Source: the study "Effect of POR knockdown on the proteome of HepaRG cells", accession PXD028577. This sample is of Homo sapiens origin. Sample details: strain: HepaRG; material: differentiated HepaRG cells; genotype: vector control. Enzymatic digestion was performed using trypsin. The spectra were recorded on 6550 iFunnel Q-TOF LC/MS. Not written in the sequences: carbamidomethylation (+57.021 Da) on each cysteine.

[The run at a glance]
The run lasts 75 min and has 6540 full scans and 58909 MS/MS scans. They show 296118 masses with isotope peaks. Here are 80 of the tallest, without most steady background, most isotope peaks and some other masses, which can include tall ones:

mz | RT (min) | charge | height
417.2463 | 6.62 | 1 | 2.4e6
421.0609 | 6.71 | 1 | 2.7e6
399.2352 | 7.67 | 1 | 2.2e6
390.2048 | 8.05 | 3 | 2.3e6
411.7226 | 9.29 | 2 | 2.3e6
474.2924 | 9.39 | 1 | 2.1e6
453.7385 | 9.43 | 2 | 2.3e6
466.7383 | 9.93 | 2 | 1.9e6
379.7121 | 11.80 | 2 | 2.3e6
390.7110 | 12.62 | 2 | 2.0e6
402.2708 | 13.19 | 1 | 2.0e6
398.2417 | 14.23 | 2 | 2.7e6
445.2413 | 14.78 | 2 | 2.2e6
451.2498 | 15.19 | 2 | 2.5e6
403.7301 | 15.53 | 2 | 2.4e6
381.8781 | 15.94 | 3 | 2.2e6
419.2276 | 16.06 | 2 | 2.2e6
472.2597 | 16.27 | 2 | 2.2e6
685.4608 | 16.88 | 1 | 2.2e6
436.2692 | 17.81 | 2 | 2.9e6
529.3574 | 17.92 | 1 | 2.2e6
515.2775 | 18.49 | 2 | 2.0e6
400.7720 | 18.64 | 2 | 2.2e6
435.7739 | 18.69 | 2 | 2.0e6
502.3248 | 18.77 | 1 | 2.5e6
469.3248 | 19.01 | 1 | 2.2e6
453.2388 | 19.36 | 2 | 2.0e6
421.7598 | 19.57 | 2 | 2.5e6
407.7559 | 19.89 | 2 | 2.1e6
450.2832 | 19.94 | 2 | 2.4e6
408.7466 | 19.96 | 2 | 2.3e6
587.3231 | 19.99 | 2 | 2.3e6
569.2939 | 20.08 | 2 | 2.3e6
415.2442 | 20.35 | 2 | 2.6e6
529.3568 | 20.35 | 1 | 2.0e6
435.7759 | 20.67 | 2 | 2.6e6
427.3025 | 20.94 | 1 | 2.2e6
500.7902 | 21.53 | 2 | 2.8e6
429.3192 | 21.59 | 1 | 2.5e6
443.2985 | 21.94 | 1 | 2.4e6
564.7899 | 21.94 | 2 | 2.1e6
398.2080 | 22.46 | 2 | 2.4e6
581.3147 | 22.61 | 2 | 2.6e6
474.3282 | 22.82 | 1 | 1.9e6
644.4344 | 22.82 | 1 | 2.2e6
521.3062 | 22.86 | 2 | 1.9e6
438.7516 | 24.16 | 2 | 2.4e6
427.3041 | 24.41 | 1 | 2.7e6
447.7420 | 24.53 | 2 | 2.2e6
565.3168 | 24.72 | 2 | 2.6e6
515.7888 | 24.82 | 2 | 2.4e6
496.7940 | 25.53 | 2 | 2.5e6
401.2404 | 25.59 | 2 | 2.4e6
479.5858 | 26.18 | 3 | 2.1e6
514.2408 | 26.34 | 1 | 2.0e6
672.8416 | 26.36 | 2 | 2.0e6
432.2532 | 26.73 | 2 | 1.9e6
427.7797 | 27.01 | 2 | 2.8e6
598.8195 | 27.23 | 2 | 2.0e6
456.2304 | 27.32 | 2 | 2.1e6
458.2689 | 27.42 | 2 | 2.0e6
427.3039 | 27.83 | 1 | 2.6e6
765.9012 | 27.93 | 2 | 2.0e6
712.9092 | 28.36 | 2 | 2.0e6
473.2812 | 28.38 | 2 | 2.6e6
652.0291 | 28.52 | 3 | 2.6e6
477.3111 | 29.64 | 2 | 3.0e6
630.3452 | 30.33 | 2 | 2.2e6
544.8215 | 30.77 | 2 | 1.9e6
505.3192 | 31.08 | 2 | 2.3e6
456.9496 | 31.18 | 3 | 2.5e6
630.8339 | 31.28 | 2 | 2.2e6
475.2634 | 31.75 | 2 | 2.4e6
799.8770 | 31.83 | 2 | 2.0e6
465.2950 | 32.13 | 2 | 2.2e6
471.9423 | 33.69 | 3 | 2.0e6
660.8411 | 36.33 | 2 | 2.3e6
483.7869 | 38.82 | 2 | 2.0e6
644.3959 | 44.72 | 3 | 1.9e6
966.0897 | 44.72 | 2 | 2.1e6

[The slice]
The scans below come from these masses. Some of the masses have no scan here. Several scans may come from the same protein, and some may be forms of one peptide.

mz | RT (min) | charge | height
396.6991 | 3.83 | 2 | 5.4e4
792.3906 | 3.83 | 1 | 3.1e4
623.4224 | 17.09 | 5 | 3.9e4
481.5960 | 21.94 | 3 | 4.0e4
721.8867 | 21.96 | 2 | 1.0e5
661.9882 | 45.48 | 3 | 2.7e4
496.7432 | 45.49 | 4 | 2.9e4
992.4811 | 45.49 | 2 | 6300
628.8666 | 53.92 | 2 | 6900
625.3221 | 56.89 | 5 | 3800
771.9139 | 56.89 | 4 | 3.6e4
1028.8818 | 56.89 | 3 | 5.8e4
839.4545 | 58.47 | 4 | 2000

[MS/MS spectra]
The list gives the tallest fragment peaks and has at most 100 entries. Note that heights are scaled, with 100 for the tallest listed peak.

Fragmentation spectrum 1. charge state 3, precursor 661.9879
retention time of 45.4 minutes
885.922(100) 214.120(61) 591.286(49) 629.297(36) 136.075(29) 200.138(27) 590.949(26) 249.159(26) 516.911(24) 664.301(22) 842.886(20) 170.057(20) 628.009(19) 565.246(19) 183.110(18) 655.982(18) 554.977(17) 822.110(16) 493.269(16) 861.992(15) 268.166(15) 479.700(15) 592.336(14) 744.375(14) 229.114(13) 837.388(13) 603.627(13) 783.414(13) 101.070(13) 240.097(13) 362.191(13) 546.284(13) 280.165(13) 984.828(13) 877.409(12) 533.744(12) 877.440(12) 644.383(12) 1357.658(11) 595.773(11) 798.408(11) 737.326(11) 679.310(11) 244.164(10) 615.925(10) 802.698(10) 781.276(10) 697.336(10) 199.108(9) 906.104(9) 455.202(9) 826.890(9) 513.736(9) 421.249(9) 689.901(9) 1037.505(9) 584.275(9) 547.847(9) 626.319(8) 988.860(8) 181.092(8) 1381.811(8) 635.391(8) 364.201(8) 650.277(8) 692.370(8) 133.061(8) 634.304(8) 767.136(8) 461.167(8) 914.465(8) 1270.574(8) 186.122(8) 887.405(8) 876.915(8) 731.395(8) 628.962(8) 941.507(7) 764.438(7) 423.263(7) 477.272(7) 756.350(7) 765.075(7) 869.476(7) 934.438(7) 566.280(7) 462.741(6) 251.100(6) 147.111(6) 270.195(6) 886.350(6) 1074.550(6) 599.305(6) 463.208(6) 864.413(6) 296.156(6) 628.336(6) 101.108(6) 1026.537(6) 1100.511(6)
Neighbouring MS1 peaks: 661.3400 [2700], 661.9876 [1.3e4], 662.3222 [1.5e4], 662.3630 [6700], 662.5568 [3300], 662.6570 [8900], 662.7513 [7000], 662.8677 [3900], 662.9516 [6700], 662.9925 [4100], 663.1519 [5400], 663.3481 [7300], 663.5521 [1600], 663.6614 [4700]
Interpretation: unidentified

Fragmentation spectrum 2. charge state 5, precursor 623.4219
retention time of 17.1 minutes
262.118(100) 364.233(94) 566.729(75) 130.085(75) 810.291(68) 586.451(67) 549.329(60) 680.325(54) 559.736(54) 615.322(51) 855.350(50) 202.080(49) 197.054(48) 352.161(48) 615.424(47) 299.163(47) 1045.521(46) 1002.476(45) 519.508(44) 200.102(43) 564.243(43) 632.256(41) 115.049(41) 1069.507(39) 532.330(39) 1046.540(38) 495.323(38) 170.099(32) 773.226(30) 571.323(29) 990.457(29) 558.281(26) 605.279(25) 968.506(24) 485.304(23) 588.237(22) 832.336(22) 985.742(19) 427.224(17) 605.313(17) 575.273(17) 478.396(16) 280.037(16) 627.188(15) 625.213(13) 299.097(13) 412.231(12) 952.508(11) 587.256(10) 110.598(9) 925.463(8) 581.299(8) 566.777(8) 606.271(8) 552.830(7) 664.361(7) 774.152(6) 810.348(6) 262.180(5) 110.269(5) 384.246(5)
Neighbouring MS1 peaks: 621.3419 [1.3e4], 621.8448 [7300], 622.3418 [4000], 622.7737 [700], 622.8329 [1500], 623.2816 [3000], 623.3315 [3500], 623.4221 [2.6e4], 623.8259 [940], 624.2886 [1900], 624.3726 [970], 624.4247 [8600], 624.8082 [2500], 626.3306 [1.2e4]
Interpretation: no reliable match

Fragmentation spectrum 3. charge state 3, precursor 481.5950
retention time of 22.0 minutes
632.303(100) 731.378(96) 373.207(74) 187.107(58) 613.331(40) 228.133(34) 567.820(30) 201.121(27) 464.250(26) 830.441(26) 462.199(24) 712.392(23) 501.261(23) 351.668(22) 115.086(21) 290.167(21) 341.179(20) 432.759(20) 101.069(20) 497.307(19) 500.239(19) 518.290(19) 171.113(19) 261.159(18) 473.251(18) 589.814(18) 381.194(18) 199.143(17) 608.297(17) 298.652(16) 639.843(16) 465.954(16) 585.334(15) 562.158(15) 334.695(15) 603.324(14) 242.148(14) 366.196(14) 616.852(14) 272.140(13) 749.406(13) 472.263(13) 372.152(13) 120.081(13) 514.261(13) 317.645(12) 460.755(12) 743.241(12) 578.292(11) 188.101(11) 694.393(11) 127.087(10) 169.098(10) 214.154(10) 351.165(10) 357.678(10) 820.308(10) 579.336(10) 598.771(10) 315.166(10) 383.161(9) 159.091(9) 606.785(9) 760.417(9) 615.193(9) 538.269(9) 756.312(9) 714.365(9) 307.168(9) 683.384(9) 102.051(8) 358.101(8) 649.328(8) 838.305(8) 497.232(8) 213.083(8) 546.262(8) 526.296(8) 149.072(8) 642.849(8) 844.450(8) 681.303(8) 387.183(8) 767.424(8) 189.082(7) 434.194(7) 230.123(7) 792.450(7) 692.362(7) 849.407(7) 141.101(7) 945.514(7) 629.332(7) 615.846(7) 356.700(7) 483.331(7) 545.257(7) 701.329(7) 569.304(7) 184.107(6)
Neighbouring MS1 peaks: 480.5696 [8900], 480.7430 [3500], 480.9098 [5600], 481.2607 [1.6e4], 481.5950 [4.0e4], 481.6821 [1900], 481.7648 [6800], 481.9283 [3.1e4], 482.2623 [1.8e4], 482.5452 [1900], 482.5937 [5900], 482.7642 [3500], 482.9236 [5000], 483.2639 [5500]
Interpretation: VSQGQLVVMQPEK
Match probability: 0.99
From: Protein disulfide-isomerase A4 (PDIA4, P13667)
Assigned peaks: Imm-Q (101.07), b2-18 (169.10), b2 (187.11), b3 (315.17), y6-17^2 (357.68), y6^2 (366.20), y3 (373.21), y8^2 (472.26), b5 (500.24), y4 (501.26), a6 (585.33), b6 (613.33), y5 (632.30), b7-18 (694.39), b7 (712.39), y6 (731.38), y7 (830.44)

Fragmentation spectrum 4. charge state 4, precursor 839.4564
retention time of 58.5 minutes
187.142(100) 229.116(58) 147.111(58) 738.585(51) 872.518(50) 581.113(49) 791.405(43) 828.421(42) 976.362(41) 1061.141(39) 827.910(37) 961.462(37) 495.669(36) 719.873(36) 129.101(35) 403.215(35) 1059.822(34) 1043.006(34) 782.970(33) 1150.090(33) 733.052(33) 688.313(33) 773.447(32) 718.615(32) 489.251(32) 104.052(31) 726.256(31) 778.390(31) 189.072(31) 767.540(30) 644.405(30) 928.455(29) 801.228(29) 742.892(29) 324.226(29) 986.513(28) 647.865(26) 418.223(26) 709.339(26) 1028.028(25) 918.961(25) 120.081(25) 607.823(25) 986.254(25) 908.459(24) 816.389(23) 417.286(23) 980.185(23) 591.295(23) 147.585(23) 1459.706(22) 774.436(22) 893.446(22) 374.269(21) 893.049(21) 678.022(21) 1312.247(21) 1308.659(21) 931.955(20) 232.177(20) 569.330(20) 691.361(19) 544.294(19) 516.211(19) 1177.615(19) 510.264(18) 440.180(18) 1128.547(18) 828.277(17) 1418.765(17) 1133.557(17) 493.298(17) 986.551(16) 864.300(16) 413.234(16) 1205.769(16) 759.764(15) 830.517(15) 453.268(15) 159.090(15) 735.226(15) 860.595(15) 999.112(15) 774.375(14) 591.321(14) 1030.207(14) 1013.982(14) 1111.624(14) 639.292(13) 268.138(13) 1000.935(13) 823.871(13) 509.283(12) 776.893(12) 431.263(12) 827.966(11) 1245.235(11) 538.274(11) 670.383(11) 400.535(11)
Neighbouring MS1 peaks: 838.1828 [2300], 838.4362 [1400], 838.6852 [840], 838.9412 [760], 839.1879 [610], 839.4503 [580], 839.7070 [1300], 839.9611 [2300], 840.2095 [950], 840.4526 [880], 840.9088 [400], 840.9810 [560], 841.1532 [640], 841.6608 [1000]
Interpretation: TLSTIATSTDAASVVHSTDLVVEAIVENLKVK(+43.01)
Match probability: 0.20
Alternative assignments: TLSTIATSTDAASVVHSTDLVVEAIVENLK(+43.01)VK, 0.15
The fragments leave the site open.
From: Hydroxyacyl-coenzyme A dehydrogenase, mitochondrial (HADH, Q16836), if the peptide is right
Assigned peaks (best match): a2 (187.14), b4 (403.22), y3 (417.29), y8^2 (493.30), b6-18 (569.33), y5 (644.41), b7-18 (670.38), y6 (773.45), b16^2 (778.39), y7 (872.52), b20^2 (986.51), y20^2 (1111.62), b12 (1133.56), b23^2 (1150.09), b15 (1418.77)

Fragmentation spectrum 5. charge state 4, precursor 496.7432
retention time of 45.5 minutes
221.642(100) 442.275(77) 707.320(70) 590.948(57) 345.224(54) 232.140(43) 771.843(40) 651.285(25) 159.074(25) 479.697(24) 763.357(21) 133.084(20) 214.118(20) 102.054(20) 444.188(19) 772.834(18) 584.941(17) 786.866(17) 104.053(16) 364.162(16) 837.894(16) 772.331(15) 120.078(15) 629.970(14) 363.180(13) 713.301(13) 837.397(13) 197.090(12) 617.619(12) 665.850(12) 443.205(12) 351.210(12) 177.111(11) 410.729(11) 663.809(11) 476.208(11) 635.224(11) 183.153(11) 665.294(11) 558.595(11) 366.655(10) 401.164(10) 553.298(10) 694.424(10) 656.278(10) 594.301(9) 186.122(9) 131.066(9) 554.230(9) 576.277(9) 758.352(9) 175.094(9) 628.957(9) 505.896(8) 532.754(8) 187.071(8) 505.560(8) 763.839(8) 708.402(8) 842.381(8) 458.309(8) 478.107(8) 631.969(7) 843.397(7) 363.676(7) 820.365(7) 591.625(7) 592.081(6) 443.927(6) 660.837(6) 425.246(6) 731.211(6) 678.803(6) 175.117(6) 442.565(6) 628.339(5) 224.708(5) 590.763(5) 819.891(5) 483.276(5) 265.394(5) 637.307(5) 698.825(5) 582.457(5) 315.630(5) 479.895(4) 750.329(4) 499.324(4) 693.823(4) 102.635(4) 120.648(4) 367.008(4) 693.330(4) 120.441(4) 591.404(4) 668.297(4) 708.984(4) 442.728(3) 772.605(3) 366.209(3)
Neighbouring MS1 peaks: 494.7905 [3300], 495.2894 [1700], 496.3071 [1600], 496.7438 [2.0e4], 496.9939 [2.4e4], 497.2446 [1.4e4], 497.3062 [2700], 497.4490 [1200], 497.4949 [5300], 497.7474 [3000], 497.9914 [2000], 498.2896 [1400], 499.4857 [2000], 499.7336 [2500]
Interpretation: VNPTVFFDIAVDGEPLGR with a calcium ion in place of two protons (+37.947 Da) (unlocalised)
Match probability: 0.90
From: Peptidyl-prolyl cis-trans isomerase A (PPIA, P62937)
Assigned peaks: Imm-E (102.05), Imm-F (120.08), y1 (175.12), a2 (186.12), b2-17 (197.09), b2 (214.12), y4^2 (221.64), y2 (232.14), y3 (345.22), y4-17 (425.25), y4 (442.28), y9^2 (476.21), y10^2 (532.75), y6 (628.34), y12^2 (663.81), y14^2 (786.87), y15^2 (837.40), y15^2 M+1 (837.89)

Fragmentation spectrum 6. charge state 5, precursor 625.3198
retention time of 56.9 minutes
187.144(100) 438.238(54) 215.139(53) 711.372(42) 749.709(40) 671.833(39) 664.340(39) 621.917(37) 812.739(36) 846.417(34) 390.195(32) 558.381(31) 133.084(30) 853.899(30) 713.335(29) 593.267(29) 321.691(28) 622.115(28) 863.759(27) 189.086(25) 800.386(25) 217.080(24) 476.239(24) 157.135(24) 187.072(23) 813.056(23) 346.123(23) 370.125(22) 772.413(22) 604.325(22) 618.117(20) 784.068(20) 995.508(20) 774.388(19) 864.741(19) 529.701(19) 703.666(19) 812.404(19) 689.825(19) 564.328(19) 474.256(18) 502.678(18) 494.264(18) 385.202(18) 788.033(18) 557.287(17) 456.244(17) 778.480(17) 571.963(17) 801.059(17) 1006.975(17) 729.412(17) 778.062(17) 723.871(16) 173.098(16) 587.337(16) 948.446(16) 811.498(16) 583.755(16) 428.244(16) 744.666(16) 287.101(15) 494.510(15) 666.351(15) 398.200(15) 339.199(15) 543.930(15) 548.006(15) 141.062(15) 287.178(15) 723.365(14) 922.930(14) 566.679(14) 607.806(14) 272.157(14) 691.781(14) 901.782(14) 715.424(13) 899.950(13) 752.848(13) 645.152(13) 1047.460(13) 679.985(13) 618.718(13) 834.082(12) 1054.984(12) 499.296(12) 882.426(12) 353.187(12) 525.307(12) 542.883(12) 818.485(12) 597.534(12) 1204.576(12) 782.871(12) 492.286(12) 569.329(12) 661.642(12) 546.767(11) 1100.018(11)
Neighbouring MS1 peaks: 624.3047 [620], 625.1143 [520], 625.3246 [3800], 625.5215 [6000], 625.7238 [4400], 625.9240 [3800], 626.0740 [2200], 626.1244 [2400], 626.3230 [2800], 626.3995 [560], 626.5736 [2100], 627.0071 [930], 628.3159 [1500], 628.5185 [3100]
Interpretation: TLSTIATSTDAASVVHSTDLVVEAIVENLK and a calcium ion in place of two protons (+37.947 Da), position not fixed by the fragments
Match probability: 0.25
From: Hydroxyacyl-coenzyme A dehydrogenase, mitochondrial (HADH, Q16836), if the peptide is right
Assigned peaks: a2 (187.14), b2 (215.14), b4-18 (385.20), b6-18 (569.33), b6 (587.34), parent-17^5 (621.92), parent-17^5 M+1 (622.12), y20^3 (711.37), y6 (715.42), y21^3 (749.71), y23^3 (812.40), y23^3 M+1 (812.74), y18^2 (995.51), b24^2 (1204.58)

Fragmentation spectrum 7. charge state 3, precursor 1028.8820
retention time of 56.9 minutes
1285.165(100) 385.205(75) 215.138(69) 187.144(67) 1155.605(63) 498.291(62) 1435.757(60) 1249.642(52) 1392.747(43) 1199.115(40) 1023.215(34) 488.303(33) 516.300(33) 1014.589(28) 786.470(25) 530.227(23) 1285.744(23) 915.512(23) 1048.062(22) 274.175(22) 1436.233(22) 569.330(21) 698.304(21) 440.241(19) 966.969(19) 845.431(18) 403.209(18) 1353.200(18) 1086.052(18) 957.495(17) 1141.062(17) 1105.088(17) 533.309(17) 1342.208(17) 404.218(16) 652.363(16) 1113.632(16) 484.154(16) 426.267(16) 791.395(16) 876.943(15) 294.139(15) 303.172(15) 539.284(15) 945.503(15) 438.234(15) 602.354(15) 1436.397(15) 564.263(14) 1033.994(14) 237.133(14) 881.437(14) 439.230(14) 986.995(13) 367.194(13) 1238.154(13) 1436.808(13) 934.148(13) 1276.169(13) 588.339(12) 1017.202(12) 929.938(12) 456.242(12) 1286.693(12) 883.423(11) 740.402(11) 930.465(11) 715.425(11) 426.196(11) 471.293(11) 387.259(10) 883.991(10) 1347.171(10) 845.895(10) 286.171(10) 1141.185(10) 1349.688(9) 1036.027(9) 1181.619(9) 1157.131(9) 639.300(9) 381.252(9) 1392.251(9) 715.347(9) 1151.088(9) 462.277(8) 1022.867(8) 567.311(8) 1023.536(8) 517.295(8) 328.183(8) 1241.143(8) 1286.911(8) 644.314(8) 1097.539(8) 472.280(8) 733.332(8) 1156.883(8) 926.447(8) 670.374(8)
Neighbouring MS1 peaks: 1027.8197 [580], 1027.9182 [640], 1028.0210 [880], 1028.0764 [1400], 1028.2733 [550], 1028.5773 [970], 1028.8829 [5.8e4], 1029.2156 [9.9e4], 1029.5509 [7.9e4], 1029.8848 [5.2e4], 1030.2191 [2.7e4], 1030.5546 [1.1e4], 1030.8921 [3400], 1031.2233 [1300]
Interpretation: TLSTIATSTDAASVVHSTDLVVEAIVENLK
Match probability: 0.90
From: Hydroxyacyl-coenzyme A dehydrogenase, mitochondrial (HADH, Q16836)
Assigned peaks: a2 (187.14), b2 (215.14), int. VH (237.13), a3 (274.18), int. DLV (328.18), b4-18 (385.21), int. IVEN (456.24), a5 (488.30), b5-18 (498.29), b5 (516.30), b6-18 (569.33), y5 (602.35), b7-18 (670.37), y6 (715.43), y7 (786.47), y8 (915.51), b19^2 (929.94), y28^3 (957.50), y9 (1014.59), parent-18^3 (1022.87), parent-17^3 (1023.22), b21^2 (1036.03), y21^2 (1105.09), y10 (1113.63), b23-18^2 (1141.06), y22^2 (1155.61), y23^2 (1199.12), y24-17^2 (1241.14), y24^2 (1249.64), y25-18^2 (1276.17), y25^2 (1285.17), b27-18^2 (1347.17), y27^2 (1392.25), y28^2 (1435.76)

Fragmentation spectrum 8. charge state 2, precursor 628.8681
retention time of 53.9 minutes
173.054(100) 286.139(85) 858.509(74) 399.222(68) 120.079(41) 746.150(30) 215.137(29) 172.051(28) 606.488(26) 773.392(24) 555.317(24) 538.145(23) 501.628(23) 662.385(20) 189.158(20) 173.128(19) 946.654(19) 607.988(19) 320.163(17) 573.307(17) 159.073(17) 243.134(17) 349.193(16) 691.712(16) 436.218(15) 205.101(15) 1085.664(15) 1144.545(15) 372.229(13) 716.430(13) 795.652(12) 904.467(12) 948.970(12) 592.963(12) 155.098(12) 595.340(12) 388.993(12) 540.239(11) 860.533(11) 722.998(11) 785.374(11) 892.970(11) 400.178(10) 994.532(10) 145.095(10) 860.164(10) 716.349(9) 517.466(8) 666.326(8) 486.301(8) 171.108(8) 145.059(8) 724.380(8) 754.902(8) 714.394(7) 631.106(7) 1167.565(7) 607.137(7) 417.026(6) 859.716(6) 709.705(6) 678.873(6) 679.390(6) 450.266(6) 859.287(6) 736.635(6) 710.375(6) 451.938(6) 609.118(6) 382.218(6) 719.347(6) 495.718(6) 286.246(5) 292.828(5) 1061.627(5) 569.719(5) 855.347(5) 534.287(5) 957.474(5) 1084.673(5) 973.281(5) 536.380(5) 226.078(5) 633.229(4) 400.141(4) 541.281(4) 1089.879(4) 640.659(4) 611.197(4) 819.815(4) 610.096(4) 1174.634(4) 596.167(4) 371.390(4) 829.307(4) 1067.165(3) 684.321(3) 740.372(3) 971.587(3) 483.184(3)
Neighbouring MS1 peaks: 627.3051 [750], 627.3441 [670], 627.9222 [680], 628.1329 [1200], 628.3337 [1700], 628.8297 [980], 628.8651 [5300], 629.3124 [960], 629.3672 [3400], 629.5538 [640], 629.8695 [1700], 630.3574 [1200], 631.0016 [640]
Interpretation: (+43.01)-ELLPVLISAMK
Match probability: 0.90
From: Vinculin (VCL, P18206)
Assigned peaks: a1 (145.06), b1 (173.05), b2 (286.14), y3 (349.19), y7-18^2 (372.23), b3 (399.22), y4 (436.22), y9^2 (486.30), b5 (595.34), y6 (662.39), y8 (858.51), y9 (971.59), y10 (1084.67)

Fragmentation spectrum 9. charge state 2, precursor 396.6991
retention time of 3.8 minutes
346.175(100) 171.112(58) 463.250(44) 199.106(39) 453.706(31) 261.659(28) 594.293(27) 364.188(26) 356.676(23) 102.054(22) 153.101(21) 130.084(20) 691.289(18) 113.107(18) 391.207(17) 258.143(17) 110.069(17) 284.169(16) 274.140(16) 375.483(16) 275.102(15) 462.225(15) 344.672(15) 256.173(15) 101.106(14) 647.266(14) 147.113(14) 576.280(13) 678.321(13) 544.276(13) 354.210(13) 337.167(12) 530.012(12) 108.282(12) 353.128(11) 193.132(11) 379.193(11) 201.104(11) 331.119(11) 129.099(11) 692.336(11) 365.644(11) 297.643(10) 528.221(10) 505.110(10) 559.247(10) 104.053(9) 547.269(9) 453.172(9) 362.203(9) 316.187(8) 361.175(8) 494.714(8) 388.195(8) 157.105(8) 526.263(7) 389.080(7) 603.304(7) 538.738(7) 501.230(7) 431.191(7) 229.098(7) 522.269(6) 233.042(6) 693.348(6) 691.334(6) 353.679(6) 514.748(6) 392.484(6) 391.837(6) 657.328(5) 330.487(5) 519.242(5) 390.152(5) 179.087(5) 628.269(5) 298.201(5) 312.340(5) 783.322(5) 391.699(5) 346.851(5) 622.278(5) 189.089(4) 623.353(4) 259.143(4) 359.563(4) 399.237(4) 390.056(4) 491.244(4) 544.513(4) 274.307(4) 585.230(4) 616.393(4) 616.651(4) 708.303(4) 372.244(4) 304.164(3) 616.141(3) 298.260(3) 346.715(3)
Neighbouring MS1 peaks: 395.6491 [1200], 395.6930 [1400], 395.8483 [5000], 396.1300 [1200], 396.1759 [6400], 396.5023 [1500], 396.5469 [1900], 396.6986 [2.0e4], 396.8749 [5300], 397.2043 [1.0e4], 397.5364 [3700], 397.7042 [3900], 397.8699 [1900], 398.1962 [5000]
Interpretation: TPMTSQK
Match probability: 0.99
From: Hydroxyacyl-coenzyme A dehydrogenase, mitochondrial (HADH, Q16836)
Assigned peaks: Imm-K (101.11), Imm-M (104.05), y1-17 (130.08), y1 (147.11), a2 (171.11), b2 (199.11), y2-17 (258.14), y6-18^2 (337.17), y6^2 (346.18), y3 (362.20), b4 (431.19), y4 (463.25), y5-18 (576.28), y5 (594.29), b6-18 (628.27), y6 (691.33)

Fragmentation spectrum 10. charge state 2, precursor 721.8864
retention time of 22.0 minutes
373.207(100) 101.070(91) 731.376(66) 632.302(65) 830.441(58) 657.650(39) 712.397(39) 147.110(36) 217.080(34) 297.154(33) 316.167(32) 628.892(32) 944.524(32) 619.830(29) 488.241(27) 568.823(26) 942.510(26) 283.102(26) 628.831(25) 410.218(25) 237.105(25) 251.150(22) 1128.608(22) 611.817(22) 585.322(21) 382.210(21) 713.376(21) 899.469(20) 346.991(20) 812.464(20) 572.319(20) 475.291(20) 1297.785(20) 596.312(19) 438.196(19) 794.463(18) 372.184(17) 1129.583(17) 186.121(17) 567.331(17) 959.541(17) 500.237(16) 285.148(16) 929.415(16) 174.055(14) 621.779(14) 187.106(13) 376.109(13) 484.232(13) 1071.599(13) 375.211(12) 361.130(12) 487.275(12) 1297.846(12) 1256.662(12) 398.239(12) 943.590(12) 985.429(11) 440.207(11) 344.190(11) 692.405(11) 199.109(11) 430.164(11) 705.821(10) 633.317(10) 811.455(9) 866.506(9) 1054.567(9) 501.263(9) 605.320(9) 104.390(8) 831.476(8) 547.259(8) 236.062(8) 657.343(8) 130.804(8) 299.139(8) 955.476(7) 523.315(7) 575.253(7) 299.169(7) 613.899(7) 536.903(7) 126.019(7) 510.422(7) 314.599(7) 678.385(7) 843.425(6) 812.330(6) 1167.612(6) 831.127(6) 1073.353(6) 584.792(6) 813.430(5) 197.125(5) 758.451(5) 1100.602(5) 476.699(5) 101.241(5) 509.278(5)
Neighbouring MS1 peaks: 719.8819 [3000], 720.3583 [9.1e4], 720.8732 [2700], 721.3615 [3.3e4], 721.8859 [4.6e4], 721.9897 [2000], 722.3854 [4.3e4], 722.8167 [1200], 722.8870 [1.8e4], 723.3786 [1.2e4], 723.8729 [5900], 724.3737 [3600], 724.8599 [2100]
The same neutral mass as scan 3, at another charge and at about the same time. Recurring here: that scan's b2, b5, b7, y3, y4, y5, y6 and y7.
Interpretation: VSQGQLVVMQPEK
Match probability: 0.99
From: Protein disulfide-isomerase A4 (PDIA4, P13667)
Assigned peaks: Imm-Q (101.07), y1 (147.11), b2 (187.11), b3-18 (297.15), int. GQL (299.17), a4 (344.19), b4 (372.18), y3 (373.21), int. GQLV (398.24), y4-17 (484.23), b5 (500.24), y4 (501.26), b6-17 (596.31), y11-18^2 (619.83), y11^2 (628.83), y5 (632.30), b7 (712.40), parent-17^2 (713.38), y6 (731.38), b8 (811.46), y7-17 (813.43), y7 (830.44), b9 (942.51), y9-17 (1054.57), y9 (1071.60), y10 (1128.61), b11 (1167.61), y11 (1256.66)

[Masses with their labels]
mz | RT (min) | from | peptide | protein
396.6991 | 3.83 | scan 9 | TPMTSQK | HADH
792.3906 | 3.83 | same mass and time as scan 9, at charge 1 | TPMTSQK | HADH
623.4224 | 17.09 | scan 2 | unassigned | -
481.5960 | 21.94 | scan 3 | VSQGQLVVMQPEK | PDIA4
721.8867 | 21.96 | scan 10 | VSQGQLVVMQPEK | PDIA4
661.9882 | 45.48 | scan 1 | unassigned | -
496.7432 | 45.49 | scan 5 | VNPTVFFDIAVDGEPLGR + a calcium ion in place of two protons (+37.947 Da) (site open) | PPIA
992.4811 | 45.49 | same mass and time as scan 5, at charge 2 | VNPTVFFDIAVDGEPLGR with a calcium ion in place of two protons (+37.947 Da) (unlocalised) | PPIA
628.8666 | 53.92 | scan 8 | (+43.01)-ELLPVLISAMK | VCL
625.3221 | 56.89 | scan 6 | TLSTIATSTDAASVVHSTDLVVEAIVENLK with a calcium ion in place of two protons (+37.947 Da); the site is not settled (only a guess) | HADH, if the peptide is right
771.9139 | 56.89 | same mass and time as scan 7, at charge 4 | TLSTIATSTDAASVVHSTDLVVEAIVENLK | HADH
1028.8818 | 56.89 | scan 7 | TLSTIATSTDAASVVHSTDLVVEAIVENLK | HADH
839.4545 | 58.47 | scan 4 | TLSTIATSTDAASVVHSTDLVVEAIVENLKVK(+43.01) (only a guess) | HADH, if the peptide is right

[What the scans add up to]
- Scans 7 and 9: 2 peptides of Hydroxyacyl-coenzyme A dehydrogenase, mitochondrial (HADH, Q16836). These scans cover residues 96-125 and 186-192 of its 314 residues. Scans 4 and 6 may belong here too.